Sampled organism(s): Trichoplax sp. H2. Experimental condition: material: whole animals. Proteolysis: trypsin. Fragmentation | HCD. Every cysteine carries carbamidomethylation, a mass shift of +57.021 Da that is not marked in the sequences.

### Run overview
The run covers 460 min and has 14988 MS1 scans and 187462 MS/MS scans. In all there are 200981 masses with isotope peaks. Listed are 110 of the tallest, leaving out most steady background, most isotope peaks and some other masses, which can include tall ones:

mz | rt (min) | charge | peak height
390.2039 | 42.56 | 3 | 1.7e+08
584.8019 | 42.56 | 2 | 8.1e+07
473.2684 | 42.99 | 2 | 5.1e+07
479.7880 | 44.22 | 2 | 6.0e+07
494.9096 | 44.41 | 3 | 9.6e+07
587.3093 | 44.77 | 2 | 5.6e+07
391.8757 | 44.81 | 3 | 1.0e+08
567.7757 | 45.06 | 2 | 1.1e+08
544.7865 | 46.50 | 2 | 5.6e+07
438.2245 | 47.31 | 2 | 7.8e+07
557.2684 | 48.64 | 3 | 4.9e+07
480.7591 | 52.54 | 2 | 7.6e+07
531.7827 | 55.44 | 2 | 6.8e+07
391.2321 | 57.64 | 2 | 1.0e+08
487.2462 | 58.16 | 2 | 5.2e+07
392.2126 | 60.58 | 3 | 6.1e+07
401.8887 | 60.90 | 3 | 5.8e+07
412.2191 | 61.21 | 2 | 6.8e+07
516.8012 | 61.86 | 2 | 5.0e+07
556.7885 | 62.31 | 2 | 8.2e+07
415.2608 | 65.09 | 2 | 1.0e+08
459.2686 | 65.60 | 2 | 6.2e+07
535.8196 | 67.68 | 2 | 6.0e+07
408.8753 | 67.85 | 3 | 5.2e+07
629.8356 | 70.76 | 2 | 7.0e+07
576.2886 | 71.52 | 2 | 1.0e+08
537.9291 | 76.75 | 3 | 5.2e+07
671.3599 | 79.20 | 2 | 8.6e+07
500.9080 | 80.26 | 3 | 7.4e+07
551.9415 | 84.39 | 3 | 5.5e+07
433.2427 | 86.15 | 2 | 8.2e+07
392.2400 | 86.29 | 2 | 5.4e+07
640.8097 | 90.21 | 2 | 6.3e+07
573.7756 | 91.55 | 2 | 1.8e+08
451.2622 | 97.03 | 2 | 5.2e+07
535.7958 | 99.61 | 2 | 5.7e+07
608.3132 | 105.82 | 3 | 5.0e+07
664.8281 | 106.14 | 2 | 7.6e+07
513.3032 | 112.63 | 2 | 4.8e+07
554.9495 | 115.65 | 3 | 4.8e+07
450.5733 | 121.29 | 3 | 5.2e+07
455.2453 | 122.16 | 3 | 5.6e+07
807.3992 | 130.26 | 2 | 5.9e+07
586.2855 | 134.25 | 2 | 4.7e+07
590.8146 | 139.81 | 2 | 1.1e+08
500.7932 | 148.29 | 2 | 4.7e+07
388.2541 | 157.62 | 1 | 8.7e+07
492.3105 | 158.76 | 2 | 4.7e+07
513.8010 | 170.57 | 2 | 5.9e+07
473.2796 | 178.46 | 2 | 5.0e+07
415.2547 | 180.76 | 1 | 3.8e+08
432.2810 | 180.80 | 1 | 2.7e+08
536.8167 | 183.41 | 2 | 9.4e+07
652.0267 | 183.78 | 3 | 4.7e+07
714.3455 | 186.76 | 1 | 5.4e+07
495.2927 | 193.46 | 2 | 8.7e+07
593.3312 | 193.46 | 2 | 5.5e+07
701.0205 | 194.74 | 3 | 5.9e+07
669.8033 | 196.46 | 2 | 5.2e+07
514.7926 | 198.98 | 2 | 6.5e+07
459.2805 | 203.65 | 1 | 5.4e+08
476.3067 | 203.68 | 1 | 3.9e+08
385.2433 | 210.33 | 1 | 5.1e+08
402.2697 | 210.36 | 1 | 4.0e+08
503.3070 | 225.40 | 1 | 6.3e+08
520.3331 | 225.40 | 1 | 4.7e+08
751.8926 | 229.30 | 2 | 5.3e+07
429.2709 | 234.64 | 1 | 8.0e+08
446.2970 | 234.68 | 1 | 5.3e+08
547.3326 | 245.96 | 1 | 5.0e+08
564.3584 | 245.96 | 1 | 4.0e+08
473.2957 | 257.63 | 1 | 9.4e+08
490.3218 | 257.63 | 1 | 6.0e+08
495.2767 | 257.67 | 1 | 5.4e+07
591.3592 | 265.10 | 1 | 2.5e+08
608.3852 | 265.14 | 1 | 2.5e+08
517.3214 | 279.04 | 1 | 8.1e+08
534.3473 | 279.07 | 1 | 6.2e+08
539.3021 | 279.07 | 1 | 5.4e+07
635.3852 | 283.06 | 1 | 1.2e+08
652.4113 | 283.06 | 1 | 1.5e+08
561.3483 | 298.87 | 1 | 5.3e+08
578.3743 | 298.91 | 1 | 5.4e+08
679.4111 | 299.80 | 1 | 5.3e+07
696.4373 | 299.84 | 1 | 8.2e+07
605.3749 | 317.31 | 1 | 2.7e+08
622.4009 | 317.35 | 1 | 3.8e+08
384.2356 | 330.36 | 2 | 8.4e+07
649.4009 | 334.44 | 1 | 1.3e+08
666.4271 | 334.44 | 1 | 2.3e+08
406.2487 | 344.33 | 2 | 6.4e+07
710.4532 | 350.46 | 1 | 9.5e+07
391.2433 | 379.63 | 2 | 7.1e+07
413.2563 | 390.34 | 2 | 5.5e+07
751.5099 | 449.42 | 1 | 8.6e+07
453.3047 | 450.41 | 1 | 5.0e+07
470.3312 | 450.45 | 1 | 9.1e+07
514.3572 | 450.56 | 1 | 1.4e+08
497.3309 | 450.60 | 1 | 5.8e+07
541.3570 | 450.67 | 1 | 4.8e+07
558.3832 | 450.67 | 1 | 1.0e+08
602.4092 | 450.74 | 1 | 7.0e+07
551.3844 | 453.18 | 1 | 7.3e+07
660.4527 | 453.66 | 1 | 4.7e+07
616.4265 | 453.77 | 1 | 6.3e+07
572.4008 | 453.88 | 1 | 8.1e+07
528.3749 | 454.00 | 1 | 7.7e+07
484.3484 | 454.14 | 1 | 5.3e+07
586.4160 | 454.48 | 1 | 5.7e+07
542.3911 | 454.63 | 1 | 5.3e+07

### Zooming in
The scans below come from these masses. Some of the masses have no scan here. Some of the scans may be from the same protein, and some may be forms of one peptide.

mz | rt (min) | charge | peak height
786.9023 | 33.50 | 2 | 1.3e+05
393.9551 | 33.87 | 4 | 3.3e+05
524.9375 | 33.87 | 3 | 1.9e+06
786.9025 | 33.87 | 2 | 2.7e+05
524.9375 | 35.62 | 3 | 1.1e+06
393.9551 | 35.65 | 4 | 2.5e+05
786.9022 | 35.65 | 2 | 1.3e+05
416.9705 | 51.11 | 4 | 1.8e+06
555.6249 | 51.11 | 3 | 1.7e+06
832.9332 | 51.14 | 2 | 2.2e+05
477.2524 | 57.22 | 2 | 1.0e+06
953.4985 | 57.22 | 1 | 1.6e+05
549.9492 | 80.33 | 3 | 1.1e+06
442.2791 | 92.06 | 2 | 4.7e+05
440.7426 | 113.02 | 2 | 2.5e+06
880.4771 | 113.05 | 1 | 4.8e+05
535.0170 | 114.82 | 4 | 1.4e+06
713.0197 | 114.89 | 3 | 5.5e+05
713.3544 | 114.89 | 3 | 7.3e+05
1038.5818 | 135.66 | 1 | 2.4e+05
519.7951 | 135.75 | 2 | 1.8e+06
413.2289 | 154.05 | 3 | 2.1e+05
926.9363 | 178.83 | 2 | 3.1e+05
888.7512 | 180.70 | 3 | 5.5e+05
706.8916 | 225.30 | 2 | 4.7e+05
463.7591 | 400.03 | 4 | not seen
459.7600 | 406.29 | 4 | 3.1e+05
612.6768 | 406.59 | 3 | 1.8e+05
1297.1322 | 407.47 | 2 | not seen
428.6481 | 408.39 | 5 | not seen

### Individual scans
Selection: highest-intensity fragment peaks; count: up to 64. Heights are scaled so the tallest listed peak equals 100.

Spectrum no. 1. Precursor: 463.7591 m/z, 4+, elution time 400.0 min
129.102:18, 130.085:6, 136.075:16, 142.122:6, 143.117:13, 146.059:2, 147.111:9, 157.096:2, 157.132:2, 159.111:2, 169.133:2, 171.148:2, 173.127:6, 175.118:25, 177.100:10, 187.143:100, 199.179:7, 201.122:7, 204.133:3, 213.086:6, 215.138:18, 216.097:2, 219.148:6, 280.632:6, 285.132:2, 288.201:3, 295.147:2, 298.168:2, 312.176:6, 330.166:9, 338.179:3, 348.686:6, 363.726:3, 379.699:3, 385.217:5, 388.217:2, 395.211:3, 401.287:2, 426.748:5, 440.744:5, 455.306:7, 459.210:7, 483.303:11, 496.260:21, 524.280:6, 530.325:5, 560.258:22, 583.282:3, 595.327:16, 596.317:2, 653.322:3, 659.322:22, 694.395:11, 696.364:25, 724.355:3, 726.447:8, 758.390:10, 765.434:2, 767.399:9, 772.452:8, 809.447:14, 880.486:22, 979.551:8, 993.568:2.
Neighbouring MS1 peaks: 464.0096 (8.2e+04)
Peptide matches:
1. TLLDRVPDLAVVTM(+15.99)HR, 90%
Matched peaks:
mz,ion
175.12,y1
187.14,a2
215.14,b2
280.63,y4^2
295.15,y2-17
298.17,y5-64^2
312.18,y2
330.17,y5^2
379.70,y6^2
385.22,internal LDR
395.21,y3-64
459.21,y3
496.26,y4-64
560.26,y4
595.33,y5-64
659.32,y5
694.40,y6-64
758.39,y6
765.43,y7-64

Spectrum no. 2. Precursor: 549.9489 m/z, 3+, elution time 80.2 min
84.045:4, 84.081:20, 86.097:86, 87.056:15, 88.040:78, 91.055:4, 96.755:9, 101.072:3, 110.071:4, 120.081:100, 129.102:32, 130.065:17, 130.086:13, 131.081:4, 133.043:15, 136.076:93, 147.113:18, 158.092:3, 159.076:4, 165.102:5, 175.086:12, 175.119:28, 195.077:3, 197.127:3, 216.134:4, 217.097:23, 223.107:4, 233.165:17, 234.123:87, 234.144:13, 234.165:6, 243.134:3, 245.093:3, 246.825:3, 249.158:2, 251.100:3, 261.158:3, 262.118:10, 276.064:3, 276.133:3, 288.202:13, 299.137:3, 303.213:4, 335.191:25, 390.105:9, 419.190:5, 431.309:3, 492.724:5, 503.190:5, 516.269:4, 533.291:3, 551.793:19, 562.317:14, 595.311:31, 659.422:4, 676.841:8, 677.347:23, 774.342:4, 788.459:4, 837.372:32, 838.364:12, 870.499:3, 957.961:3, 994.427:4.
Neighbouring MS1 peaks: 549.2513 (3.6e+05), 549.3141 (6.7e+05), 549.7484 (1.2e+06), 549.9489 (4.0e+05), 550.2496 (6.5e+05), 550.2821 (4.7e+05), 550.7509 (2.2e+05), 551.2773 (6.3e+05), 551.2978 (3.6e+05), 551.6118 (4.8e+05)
Peptide matches:
1. (-17.03)-QALYSANEEEVKKR, 99%
Matched peaks:
mz,ion
84.05,a1
84.08,immonium K-17
86.10,immonium L/I
87.06,immonium N
101.07,immonium Q
136.08,immonium Y
158.09,y1-17
175.12,y1
303.21,y2
431.31,y3
516.27,y8^2
551.79,y9^2
595.31,y10^2
659.42,y5
676.84,y11^2
788.46,y6

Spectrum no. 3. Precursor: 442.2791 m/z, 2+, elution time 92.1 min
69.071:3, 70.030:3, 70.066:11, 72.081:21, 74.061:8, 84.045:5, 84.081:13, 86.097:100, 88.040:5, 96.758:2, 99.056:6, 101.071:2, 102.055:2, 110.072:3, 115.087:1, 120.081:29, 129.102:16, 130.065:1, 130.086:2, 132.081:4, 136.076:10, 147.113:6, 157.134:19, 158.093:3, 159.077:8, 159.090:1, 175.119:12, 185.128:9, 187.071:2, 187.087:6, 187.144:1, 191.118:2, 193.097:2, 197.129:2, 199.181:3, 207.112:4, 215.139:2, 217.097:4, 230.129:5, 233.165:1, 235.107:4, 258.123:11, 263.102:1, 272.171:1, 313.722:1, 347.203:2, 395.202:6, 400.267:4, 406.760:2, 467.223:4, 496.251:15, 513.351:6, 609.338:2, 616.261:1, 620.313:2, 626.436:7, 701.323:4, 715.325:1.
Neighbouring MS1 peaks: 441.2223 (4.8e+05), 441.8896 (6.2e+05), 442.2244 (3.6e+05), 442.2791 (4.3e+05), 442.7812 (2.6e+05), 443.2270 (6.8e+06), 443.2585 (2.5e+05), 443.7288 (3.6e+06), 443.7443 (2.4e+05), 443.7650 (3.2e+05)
Peptide matches:
1. AWLIKPR, 99%
Matched peaks:
mz,ion
70.07,immonium P
84.08,immonium K-17
86.10,immonium L/I
158.09,y1-17
159.09,immonium W
175.12,y1
230.13,a2
258.12,b2
272.17,y2
313.72,y5^2
400.27,y3
406.76,y6^2
513.35,y4
626.44,y5

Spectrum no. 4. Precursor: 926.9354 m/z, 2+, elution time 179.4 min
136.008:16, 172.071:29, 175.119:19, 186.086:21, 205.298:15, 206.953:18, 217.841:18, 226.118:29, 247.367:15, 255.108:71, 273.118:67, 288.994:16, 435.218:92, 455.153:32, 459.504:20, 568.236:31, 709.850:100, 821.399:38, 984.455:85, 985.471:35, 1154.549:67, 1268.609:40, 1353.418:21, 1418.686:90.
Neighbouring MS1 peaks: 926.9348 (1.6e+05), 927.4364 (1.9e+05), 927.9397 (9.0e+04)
Peptide matches:
1. GNADNINGLYSDAISNSK, 90%
Matched peaks:
mz,ion
172.07,b2
186.09,internal NA
435.22,y4
455.15,b5-17
568.24,b6-17
821.40,y8
984.46,y9
1154.55,y11
1268.61,y12

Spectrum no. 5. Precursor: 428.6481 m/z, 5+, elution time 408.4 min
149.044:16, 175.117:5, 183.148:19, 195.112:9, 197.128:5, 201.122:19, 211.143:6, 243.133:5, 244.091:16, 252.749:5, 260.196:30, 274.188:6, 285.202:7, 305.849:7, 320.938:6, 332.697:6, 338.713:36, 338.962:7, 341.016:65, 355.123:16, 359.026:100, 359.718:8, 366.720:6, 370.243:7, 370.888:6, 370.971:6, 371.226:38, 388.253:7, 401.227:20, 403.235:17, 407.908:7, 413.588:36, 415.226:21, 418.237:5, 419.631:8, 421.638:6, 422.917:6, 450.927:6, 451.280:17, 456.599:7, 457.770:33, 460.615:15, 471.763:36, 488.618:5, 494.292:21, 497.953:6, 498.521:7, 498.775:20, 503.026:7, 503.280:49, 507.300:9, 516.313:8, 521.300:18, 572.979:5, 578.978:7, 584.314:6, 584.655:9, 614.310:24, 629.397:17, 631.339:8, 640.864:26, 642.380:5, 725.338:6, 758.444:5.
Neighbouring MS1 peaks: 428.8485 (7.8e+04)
Peptide matches:
1. IKRPYFHVKPLEQDQLK, 99%
Matched peaks:
mz,ion
260.20,y2
370.24,y3-18
371.23,y3-17
388.25,y3
403.24,b6^2
422.92,b10^3
460.62,b11^3
471.76,b7^2
503.28,y4
521.30,b8^2
584.66,b14^3
614.31,y5-17
631.34,y5

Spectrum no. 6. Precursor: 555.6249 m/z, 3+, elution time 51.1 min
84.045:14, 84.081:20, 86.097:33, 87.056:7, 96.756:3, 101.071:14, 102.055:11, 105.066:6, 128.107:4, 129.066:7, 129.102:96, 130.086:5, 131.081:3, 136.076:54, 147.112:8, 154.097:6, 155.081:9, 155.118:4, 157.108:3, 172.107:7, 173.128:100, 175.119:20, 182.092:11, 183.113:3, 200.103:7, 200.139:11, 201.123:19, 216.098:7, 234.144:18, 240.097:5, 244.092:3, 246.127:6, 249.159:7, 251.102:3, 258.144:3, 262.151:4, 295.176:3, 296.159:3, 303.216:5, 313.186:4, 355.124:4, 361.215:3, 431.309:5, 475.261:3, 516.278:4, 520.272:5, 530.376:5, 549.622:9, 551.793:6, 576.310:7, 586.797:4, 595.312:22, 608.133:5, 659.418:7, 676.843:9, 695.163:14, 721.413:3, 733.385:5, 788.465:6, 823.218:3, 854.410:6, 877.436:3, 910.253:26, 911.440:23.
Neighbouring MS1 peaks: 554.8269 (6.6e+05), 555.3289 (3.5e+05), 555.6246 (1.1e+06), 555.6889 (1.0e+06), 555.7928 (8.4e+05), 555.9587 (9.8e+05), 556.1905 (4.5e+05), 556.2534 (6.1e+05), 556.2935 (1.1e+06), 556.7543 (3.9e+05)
Relative to scan 2, this peptide measures about 17.03 Da heavier. Shared peaks include scan 2's y2, y3, y5, y6, y8^2, y9^2, y10^2 and y11^2.
Peptide matches:
1. QALYSANEEEVKKR, 99%
Matched peaks:
mz,ion
84.05,immonium E-18
84.08,immonium K-17
86.10,immonium L/I
87.06,immonium N
101.07,a1
102.06,immonium E
136.08,immonium Y
157.11,y1-18
172.11,a2
175.12,y1
182.09,b2-18
200.10,b2
295.18,b3-18
296.16,b3-17
303.22,y2
313.19,b3
431.31,y3
516.28,y8^2
530.38,y4
549.62,precursor-18^3
551.79,y9^2
586.80,y10-17^2
595.31,y10^2
659.42,y5
676.84,y11^2
733.39,y12^2
788.47,y6

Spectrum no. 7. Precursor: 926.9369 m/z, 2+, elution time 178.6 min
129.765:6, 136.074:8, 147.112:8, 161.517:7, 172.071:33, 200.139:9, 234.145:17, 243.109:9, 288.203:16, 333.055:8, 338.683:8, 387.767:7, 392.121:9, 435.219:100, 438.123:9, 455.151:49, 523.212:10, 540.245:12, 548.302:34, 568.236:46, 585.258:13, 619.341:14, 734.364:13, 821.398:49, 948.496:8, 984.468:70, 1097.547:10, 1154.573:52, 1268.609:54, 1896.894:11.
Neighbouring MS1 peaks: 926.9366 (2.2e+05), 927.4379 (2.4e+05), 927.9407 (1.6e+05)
Same precursor as scan 4. Recurring here: scan 4's b2, y4, y8, y9, y11 and y12.
Peptide matches:
1. GNADNINGLYSDAISNSK, 99%
Matched peaks:
mz,ion
136.07,immonium Y
147.11,y1
172.07,b2
234.15,y2
243.11,b3
435.22,y4
455.15,b5-17
548.30,y5
568.24,b6-17
585.26,b6
619.34,y6
734.36,y7
821.40,y8
984.47,y9
1097.55,y10
1154.57,y11
1268.61,y12

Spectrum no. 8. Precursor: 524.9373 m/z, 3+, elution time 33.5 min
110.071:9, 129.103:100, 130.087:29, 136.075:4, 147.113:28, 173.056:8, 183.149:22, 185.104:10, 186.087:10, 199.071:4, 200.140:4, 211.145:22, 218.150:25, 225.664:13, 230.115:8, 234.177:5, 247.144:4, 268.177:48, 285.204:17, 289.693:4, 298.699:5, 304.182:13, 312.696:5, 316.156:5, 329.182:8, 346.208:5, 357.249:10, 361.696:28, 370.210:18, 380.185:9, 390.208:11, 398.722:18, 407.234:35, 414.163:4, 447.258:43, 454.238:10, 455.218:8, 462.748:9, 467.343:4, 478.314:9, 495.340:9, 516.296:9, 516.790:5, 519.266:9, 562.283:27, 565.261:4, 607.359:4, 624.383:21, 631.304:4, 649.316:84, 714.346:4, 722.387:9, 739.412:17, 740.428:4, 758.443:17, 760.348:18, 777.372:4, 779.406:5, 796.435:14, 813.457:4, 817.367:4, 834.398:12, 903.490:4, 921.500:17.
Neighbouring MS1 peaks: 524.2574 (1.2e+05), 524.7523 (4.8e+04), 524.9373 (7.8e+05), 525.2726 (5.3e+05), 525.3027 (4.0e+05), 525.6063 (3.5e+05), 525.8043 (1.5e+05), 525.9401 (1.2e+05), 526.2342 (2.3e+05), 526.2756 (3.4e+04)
Peptide matches:
1. KRPLEDGQSDTQAK, 99%
Matched peaks:
mz,ion
129.10,y1-18
130.09,y1-17
147.11,y1
173.06,internal DG
183.15,internal PL-28
186.09,internal GQ
200.14,y2-18
211.15,internal PL
218.15,y2
230.12,internal TQ
268.18,b2-17
285.20,b2
304.18,b5-17^2
312.70,b5^2
316.16,y6-18^2
329.18,y3-17
346.21,y3
361.70,b6-17^2
370.21,b6^2
380.19,y7-18^2
390.21,b7-17^2
398.72,b7^2
447.26,y4
454.24,b8-17^2
455.22,internal PLED
462.75,b8^2
478.31,b4-17
495.34,b4
519.27,precursor-17^3
562.28,y5
607.36,b5-17
624.38,b5
631.30,y6-18
649.32,y6
714.35,y13-17^2
722.39,b6-17
739.41,b6
760.35,y7-17
777.37,y7
779.41,b7-17
796.44,b7
817.37,y8-17
834.40,y8

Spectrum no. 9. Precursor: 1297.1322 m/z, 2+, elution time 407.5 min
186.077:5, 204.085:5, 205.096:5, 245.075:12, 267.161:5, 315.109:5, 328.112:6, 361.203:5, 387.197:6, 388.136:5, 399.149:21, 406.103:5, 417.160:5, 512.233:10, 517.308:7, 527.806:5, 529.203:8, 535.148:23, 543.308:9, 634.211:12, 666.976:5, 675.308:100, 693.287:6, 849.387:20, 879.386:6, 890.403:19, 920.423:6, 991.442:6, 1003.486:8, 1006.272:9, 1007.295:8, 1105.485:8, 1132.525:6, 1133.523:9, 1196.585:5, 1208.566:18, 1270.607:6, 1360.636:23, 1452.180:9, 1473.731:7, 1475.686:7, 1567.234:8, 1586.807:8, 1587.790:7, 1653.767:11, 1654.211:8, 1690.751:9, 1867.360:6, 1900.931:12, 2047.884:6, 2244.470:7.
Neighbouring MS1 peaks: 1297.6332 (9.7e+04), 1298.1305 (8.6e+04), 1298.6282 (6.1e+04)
Peptide matches:
1. ESEALYWQLLDLELSQPGCVDK, 99%
Matched peaks:
mz,ion
315.11,internal PGC
328.11,b3-18
361.20,y3
399.15,b4-18
417.16,b4
512.23,b5-18
529.20,internal PGCVD
675.31,y6
879.39,b7
890.40,y8
1003.49,y9
1132.53,y10
1133.52,y10 isotope
1360.64,y12
1473.73,y13
1586.81,y14
1900.93,y16

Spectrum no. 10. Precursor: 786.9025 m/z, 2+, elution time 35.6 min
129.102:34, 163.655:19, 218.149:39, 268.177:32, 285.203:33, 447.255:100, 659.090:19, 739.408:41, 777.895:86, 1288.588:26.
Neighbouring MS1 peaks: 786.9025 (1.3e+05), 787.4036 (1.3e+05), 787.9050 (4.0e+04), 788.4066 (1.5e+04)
Same neutral mass as scan 8, in a different charge state, but 2 min later. The peaks in common include scan 8's b2, b6, y2 and y4.
Peptide matches:
1. KRPLEDGQSDTQAK, 90%
Matched peaks:
mz,ion
129.10,y1-18
218.15,y2
268.18,b2-17
285.20,b2
447.26,y4
739.41,b6
777.90,precursor-18^2
1288.59,y12

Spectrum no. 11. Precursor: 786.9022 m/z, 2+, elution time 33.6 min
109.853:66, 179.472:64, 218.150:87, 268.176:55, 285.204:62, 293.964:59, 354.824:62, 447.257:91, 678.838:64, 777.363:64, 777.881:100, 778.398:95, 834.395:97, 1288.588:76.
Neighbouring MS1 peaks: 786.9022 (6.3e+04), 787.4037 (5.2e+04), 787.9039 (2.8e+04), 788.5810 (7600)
The same neutral mass as scan 8, in a different charge state and at about the same time. Shared peaks include that scan's b2, y2, y4, y7 and y8.
Peptide matches:
1. KRPLEDGQSDTQAK, 90%
Matched peaks:
mz,ion
218.15,y2
268.18,b2-17
285.20,b2
447.26,y4
777.36,y7
778.40,precursor-17^2
834.40,y8
1288.59,y12

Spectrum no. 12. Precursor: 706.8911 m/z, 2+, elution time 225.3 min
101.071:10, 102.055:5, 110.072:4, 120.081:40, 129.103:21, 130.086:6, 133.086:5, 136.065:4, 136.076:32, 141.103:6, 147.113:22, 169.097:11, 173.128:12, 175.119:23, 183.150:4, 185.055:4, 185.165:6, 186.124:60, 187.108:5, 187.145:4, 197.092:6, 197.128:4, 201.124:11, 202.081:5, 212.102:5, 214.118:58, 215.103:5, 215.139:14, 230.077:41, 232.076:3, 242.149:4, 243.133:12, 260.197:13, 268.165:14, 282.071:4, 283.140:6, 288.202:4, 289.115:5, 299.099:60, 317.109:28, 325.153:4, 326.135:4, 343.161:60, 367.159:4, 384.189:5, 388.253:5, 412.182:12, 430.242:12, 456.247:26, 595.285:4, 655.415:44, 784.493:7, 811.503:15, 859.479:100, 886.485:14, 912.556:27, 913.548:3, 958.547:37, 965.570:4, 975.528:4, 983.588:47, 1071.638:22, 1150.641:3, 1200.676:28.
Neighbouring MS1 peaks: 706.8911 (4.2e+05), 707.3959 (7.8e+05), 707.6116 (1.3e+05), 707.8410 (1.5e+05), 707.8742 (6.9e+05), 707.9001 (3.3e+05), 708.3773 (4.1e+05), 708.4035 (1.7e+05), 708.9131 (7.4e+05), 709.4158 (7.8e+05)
Peptide matches:
1. DNSIATGVPNALLK, 99%
Matched peaks:
mz,ion
129.10,y1-18
130.09,y1-17
147.11,y1
202.08,a2
230.08,b2
260.20,y2
283.14,internal PNA
289.12,a3
299.10,b3-18
317.11,b3
412.18,b4-18
655.42,y6
811.50,y8
912.56,y9
965.57,y10-18
983.59,y10
Likely also present: NVEIVPQQAFLR/2 at m/z 707.40, with y1 175.12, b2 214.12, y2 288.20, b3 343.16, b4 456.25, y7 859.48, y8 958.55, y9 1071.64, y10 1200.68

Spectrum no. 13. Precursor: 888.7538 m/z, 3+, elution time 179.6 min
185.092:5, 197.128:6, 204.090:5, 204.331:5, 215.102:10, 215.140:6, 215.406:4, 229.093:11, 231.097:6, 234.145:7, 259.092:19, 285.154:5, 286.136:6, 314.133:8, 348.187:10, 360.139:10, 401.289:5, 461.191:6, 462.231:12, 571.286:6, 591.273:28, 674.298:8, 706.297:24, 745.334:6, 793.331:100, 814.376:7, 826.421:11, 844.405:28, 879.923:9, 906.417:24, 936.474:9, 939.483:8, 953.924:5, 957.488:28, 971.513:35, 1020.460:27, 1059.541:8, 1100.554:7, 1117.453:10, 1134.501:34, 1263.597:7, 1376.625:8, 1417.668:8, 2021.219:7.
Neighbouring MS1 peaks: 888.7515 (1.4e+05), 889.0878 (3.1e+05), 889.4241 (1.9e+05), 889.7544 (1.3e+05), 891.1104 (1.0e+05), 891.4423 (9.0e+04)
Peptide matches:
1. VDTDKDGIITTEEINNISDENNSK, 99%
Matched peaks:
mz,ion
197.13,internal IT-18
215.10,b2
215.14,internal IT
229.09,internal NN
231.10,internal TE
234.15,y2
259.09,internal EE
348.19,y3
360.14,internal TEE
461.19,internal TTEE
462.23,y4
571.29,b11-18^2
591.27,y5
674.30,b6
706.30,y6
793.33,y7
844.41,b8
879.92,b16^2
906.42,y8
939.48,b9-18
957.49,b9
1020.46,y9
1134.50,y10
1376.63,y12
1417.67,b13

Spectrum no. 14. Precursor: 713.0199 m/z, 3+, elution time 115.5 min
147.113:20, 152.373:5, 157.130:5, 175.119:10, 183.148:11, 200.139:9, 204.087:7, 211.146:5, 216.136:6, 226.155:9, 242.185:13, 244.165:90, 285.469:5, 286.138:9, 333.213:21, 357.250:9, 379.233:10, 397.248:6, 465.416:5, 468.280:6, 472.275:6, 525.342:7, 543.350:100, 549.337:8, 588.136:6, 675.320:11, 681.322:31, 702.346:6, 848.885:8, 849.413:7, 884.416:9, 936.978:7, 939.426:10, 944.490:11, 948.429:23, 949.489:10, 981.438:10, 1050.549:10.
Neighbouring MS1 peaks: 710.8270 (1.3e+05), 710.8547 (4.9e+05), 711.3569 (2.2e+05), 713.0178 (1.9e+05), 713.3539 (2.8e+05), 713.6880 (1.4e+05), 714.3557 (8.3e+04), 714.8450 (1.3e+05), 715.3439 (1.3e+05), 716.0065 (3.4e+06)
Peptide matches:
1. IKEAYESHETTYNVDLPK, 90%
Matched peaks:
mz,ion
147.11,y1
226.16,y2-18
242.19,b2
244.17,y2
357.25,y3
472.28,y4
675.32,y17^3
702.35,y12^2
939.43,y16-18^2
948.43,y16^2
949.49,y8
1050.55,y9

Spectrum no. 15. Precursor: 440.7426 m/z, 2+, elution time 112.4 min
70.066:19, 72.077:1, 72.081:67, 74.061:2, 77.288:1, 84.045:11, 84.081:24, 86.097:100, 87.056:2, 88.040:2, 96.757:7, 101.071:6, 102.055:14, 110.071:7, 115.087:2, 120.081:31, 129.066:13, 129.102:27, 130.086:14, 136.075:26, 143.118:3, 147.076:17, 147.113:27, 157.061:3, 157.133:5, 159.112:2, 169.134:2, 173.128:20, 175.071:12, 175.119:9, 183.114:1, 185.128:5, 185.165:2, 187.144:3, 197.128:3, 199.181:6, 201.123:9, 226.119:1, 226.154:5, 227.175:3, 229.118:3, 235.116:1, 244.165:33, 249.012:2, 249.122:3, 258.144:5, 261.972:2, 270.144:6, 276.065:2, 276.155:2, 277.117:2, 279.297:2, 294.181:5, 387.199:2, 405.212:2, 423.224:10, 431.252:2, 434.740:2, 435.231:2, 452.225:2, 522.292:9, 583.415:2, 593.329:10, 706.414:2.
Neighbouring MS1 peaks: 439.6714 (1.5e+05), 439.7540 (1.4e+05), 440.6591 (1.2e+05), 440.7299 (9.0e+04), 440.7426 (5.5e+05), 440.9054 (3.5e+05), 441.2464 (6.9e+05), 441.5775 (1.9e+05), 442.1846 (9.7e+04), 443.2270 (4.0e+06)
Peptide matches:
1. SSLAVFEK, 99%
Matched peaks:
mz,ion
72.08,immonium V
84.05,immonium E-18
84.08,immonium K-17
86.10,immonium L/I
102.06,immonium E
120.08,immonium F
129.10,y1-18
130.09,y1-17
147.08,a2
147.11,y1
157.06,b2-18
157.13,internal LA-28
173.13,internal SL-28
175.07,b2
183.11,internal SL-18
185.13,internal LA
201.12,internal SL
249.12,internal FE-28
258.14,y2-18
270.14,b3-18
276.16,y2
277.12,internal FE
405.21,y3-18
423.22,y3
522.29,y4
593.33,y5
706.41,y6

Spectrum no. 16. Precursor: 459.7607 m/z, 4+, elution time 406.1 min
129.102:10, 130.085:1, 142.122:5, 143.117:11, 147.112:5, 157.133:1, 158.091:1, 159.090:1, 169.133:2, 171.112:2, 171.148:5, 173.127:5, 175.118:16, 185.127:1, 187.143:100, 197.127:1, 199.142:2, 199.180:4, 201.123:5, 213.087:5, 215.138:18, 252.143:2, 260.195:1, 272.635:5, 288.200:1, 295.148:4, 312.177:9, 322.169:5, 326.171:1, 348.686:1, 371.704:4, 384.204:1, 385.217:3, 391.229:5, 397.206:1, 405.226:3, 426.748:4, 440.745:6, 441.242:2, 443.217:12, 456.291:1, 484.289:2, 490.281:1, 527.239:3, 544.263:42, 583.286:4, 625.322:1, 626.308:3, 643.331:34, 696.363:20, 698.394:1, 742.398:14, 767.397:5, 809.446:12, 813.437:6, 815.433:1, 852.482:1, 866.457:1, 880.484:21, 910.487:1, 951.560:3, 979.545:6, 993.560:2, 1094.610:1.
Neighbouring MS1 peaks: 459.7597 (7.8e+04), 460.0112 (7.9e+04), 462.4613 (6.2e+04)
Compared with scan 1, this peptide measures about 15.99 Da lighter. Shared peaks include scan 1's b2, y1 and y2. Moved by the same mass, divided by the ion's charge: scan 1's y3 to 443.22, y4 to 544.26, y4^2 to 272.64, y5 to 643.33, y5^2 to 322.17.
Peptide matches:
1. TLLDRVPDLAVVTMHR, 99%
Matched peaks:
mz,ion
143.12,internal AV-28
157.13,internal LA-28
158.09,y1-17
171.11,internal AV
171.15,internal VV-28
173.13,internal VT-28
175.12,y1
185.13,internal LA
187.14,a2
197.13,b2-18
199.14,internal VV
201.12,internal VT
213.09,internal PD
215.14,b2
272.64,y4^2
295.15,y2-17
312.18,y2
322.17,y5^2
326.17,internal PDL
371.70,y6^2
385.22,internal LDR
397.21,internal PDLA
443.22,y3
484.29,internal LDRV
527.24,y4-17
544.26,y4
625.32,y5-18
626.31,y5-17
643.33,y5
742.40,y6
813.44,y7
910.49,b8
1094.61,b10

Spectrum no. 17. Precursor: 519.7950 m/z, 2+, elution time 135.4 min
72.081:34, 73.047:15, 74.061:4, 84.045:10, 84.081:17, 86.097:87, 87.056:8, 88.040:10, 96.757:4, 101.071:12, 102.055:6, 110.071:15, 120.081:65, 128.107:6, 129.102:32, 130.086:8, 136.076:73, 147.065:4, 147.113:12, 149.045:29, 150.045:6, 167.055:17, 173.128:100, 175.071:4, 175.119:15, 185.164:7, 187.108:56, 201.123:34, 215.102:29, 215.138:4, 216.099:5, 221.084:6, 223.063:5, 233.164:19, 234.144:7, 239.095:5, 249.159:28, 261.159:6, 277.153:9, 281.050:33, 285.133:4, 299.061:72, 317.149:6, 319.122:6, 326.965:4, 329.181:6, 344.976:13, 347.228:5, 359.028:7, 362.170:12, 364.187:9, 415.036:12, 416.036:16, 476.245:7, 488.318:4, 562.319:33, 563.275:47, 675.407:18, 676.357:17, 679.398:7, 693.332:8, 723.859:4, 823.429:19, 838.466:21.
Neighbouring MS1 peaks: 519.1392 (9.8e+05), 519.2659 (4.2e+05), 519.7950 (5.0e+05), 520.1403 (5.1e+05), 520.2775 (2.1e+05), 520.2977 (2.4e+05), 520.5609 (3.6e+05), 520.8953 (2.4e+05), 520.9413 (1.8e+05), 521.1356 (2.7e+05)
Peptide matches:
1. SLYISQLSK, 99%
Matched peaks:
mz,ion
84.05,immonium Q-17
84.08,immonium K-17
86.10,immonium L/I
101.07,immonium Q
129.10,y1-18
130.09,y1-17
136.08,immonium Y
147.11,y1
173.13,a2
201.12,b2
234.14,y2
329.18,internal ISQ
347.23,y3
364.19,b3
562.32,y5
675.41,y6
838.47,y7

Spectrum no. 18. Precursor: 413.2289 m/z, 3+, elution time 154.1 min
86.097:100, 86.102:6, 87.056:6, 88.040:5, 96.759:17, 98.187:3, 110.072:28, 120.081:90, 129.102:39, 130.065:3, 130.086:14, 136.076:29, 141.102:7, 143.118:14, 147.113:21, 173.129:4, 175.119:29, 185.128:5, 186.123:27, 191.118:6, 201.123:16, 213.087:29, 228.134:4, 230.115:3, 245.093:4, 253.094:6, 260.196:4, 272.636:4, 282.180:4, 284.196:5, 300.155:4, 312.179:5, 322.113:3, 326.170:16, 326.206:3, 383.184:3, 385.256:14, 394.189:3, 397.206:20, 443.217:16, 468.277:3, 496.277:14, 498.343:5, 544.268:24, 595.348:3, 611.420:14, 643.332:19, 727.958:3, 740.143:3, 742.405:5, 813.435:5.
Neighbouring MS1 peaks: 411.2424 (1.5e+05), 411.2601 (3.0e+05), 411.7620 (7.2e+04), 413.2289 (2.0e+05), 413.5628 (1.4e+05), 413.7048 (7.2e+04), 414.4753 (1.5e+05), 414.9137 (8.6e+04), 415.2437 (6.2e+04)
Compared with scan 16, the neutral mass is about 598.35 Da lighter. Recurring here: that scan's y1, y2, y3, y4, y4^2, y5, y6 and y7.
Peptide matches:
1. VPDLAVVTMHR, 99%
Matched peaks:
mz,ion
86.10,immonium L/I
88.04,immonium D
110.07,immonium H
175.12,y1
272.64,y4^2
284.20,internal LAV
300.16,internal DLA
312.18,y2
326.17,internal PDL
397.21,internal PDLA
443.22,y3
496.28,b5
544.27,y4
595.35,b6
643.33,y5
742.41,y6
813.44,y7

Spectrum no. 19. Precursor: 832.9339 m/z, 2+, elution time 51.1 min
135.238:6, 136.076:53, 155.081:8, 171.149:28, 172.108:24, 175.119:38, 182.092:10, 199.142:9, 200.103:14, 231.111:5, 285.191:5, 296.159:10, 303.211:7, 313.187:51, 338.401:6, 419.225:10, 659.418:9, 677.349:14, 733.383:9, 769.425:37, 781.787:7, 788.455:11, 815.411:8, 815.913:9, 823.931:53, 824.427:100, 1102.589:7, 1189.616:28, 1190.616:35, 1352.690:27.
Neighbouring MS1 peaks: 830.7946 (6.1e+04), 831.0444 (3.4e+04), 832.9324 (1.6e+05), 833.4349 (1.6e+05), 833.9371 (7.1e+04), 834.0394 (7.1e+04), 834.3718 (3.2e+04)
The same neutral mass as scan 6, at another charge and at about the same time. The peaks in common include that scan's b2, b3, y1, y2, y5, y6 and y12^2.
Peptide matches:
1. QALYSANEEEVKKR, 99%
Matched peaks:
mz,ion
136.08,immonium Y
172.11,a2
175.12,y1
182.09,b2-18
200.10,b2
285.19,a3
296.16,b3-17
303.21,y2
313.19,b3
659.42,y5
733.38,y12^2
788.46,y6
823.93,precursor-18^2
824.43,precursor-17^2
1102.59,y9
1189.62,y10
1190.62,y10 isotope
1352.69,y11

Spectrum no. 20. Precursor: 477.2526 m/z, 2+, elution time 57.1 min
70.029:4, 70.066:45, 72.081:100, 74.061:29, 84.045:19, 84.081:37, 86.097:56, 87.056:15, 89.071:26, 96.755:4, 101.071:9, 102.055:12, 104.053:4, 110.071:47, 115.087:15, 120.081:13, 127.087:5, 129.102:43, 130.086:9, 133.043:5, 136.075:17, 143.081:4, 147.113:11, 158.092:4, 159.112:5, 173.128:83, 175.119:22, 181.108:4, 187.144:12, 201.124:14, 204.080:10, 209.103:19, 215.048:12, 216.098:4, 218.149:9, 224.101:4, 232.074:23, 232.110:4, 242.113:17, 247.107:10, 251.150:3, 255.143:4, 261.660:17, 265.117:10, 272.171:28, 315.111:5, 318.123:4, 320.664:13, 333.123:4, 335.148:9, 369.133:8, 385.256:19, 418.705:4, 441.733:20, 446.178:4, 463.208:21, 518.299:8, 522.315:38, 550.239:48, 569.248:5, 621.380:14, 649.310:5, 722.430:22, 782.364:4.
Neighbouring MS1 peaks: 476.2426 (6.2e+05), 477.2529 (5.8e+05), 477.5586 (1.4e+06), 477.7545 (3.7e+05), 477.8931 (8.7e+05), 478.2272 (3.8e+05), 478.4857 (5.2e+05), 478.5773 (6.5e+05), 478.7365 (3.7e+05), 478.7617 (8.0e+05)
Peptide matches:
1. ACTVHLPR, 99%
Matched peaks:
mz,ion
70.07,immonium P
72.08,immonium V
74.06,immonium T
86.10,immonium L/I
110.07,immonium H
133.04,immonium C(cam)
158.09,y1-17
175.12,y1
204.08,a2
232.07,b2
251.15,internal HL
255.14,y2-17
261.66,y4^2
272.17,y2
315.11,b3-18
333.12,b3
385.26,y3
441.73,y7^2
522.32,y4
569.25,b5
621.38,y5
722.43,y6
Likely also present: SLAHCVNVSQCR/3 at m/z 477.56, with b2 201.12, y2 335.15, y3 463.21, y4 550.24, y5 649.31, b7 782.36

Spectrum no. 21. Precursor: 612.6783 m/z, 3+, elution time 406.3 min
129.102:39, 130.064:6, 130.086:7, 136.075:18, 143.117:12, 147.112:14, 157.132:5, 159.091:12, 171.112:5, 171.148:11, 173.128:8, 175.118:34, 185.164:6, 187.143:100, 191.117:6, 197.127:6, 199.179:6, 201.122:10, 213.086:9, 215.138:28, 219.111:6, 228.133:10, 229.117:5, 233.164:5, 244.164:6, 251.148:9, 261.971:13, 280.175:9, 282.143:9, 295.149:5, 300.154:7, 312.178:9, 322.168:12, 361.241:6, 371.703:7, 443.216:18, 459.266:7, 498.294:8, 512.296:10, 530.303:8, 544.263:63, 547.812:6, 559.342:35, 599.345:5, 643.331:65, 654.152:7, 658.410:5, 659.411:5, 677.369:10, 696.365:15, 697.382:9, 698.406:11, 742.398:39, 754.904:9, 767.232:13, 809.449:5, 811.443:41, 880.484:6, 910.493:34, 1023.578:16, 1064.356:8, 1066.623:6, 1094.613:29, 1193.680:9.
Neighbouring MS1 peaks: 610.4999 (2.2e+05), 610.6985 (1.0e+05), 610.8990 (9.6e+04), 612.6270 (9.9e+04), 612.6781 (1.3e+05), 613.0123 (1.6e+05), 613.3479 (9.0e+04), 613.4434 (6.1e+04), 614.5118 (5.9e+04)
The same neutral mass as scan 16, at another charge and at about the same time. Recurring here: that scan's y1, y2, y3, y4, y5, y5^2, y6 and y6^2.
Peptide matches:
1. TLLDRVPDLAVVTMHR, 99%
Matched peaks:
mz,ion
143.12,internal AV-28
171.11,internal AV
173.13,internal VT-28
175.12,y1
187.14,a2
197.13,b2-18
201.12,internal VT
213.09,internal PD
215.14,b2
229.12,internal LD
295.15,y2-17
300.15,internal DLA
312.18,y2
322.17,y5^2
371.70,y6^2
443.22,y3
512.30,b9^2
544.26,y4
547.81,b10^2
599.35,b5
643.33,y5
697.38,y12^2
742.40,y6
754.90,y13^2
811.44,y14^2
910.49,b8
1023.58,b9
1066.62,a10
1094.61,b10
1193.68,b11

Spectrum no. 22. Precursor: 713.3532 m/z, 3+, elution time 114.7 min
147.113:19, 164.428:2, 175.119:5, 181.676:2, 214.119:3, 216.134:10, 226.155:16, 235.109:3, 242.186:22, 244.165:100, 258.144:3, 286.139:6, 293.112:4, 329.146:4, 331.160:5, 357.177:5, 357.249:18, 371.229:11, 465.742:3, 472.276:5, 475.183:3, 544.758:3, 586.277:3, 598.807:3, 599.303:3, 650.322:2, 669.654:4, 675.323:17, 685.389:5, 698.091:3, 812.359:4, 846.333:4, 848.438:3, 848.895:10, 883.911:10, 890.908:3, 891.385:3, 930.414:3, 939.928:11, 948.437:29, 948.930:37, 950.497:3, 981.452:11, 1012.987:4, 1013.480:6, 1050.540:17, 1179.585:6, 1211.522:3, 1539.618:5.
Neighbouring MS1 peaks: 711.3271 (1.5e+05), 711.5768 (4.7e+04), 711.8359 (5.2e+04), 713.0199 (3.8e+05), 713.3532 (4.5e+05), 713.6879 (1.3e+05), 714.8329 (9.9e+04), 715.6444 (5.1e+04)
Peptide matches:
1. IKEAYESHETTYNVDLPK picked at isotope +1, 99%
Matched peaks:
mz,ion
147.11,y1
214.12,internal NV
226.16,y2-18
235.11,internal AY
242.19,b2
244.17,y2
258.14,internal KE
293.11,internal YE
329.15,internal NVD
357.25,y3
371.23,b3
472.28,y4
675.32,y17^3
685.39,y6
883.91,y15^2
890.91,b15^2
939.93,y16-17^2
948.44,y16^2
1050.54,y9
1179.59,y10

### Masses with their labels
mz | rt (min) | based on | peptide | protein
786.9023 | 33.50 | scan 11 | KRPLEDGQSDTQAK | Suppressor of forked domain-containing protein (B3S6E7)
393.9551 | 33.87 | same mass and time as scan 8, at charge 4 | KRPLEDGQSDTQAK | Suppressor of forked domain-containing protein (B3S6E7)
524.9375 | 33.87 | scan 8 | KRPLEDGQSDTQAK | Suppressor of forked domain-containing protein (B3S6E7)
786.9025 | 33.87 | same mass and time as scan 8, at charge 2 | KRPLEDGQSDTQAK | Suppressor of forked domain-containing protein (B3S6E7)
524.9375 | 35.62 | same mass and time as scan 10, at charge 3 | KRPLEDGQSDTQAK | Suppressor of forked domain-containing protein (B3S6E7)
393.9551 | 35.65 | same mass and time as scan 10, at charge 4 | KRPLEDGQSDTQAK | Suppressor of forked domain-containing protein (B3S6E7)
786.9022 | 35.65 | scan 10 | KRPLEDGQSDTQAK | Suppressor of forked domain-containing protein (B3S6E7)
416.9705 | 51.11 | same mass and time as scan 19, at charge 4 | QALYSANEEEVKKR | Suppressor of forked domain-containing protein (B3S6E7)
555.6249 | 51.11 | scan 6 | QALYSANEEEVKKR | Suppressor of forked domain-containing protein (B3S6E7)
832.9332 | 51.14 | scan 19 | QALYSANEEEVKKR | Suppressor of forked domain-containing protein (B3S6E7)
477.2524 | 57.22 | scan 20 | ACTVHLPR | Suppressor of forked domain-containing protein (B3S6E7)
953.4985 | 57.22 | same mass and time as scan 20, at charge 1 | ACTVHLPR | Suppressor of forked domain-containing protein (B3S6E7)
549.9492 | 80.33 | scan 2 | (-17.03)-QALYSANEEEVKKR | Suppressor of forked domain-containing protein (B3S6E7)
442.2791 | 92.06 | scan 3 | AWLIKPR | Suppressor of forked domain-containing protein (B3S6E7)
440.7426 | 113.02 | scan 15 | SSLAVFEK | Suppressor of forked domain-containing protein (B3S6E7)
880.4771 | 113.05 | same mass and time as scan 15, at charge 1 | SSLAVFEK | Suppressor of forked domain-containing protein (B3S6E7)
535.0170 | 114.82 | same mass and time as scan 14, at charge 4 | IKEAYESHETTYNVDLPK | Suppressor of forked domain-containing protein (B3S6E7)
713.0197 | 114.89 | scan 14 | IKEAYESHETTYNVDLPK | Suppressor of forked domain-containing protein (B3S6E7)
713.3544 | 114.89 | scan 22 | IKEAYESHETTYNVDLPK picked at isotope +1 | Suppressor of forked domain-containing protein (B3S6E7)
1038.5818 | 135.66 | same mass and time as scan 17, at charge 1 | SLYISQLSK | Suppressor of forked domain-containing protein (B3S6E7)
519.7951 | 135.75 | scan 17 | SLYISQLSK | Suppressor of forked domain-containing protein (B3S6E7)
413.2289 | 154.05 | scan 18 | VPDLAVVTMHR | Suppressor of forked domain-containing protein (B3S6E7)
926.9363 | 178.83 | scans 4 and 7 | GNADNINGLYSDAISNSK | Suppressor of forked domain-containing protein (B3S6E7)
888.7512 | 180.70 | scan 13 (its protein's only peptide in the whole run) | VDTDKDGIITTEEINNISDENNSK | EF-hand domain-containing protein (B3RX17) (rests on one peptide)
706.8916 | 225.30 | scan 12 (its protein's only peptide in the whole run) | DNSIATGVPNALLK | Disease resistance R13L4/SHOC-2-like LRR domain-containing protein (B3S1E5) (rests on one peptide)
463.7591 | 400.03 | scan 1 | TLLDRVPDLAVVTM(+15.99)HR | Suppressor of forked domain-containing protein (B3S6E7)
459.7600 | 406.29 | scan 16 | TLLDRVPDLAVVTMHR | Suppressor of forked domain-containing protein (B3S6E7)
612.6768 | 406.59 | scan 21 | TLLDRVPDLAVVTMHR | Suppressor of forked domain-containing protein (B3S6E7)
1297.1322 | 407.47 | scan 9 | ESEALYWQLLDLELSQPGCVDK | Suppressor of forked domain-containing protein (B3S6E7)
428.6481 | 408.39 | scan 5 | IKRPYFHVKPLEQDQLK | Suppressor of forked domain-containing protein (B3S6E7)

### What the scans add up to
- Scans 1, 2, 3, 4, 5, 6, 7, 8, 9, 10, 11, 14, 15, 16, 17, 18, 19, 20, 21 and 22: 12 peptides of Suppressor of forked domain-containing protein (TRIADDRAFT_59779, B3S6E7, Trichoplax adhaerens). These scans cover residues 243-263, 270-286, 336-351, 378-393, 401-418, 424-432, 437-458, 500-517 and 523-536 of its 599 residues.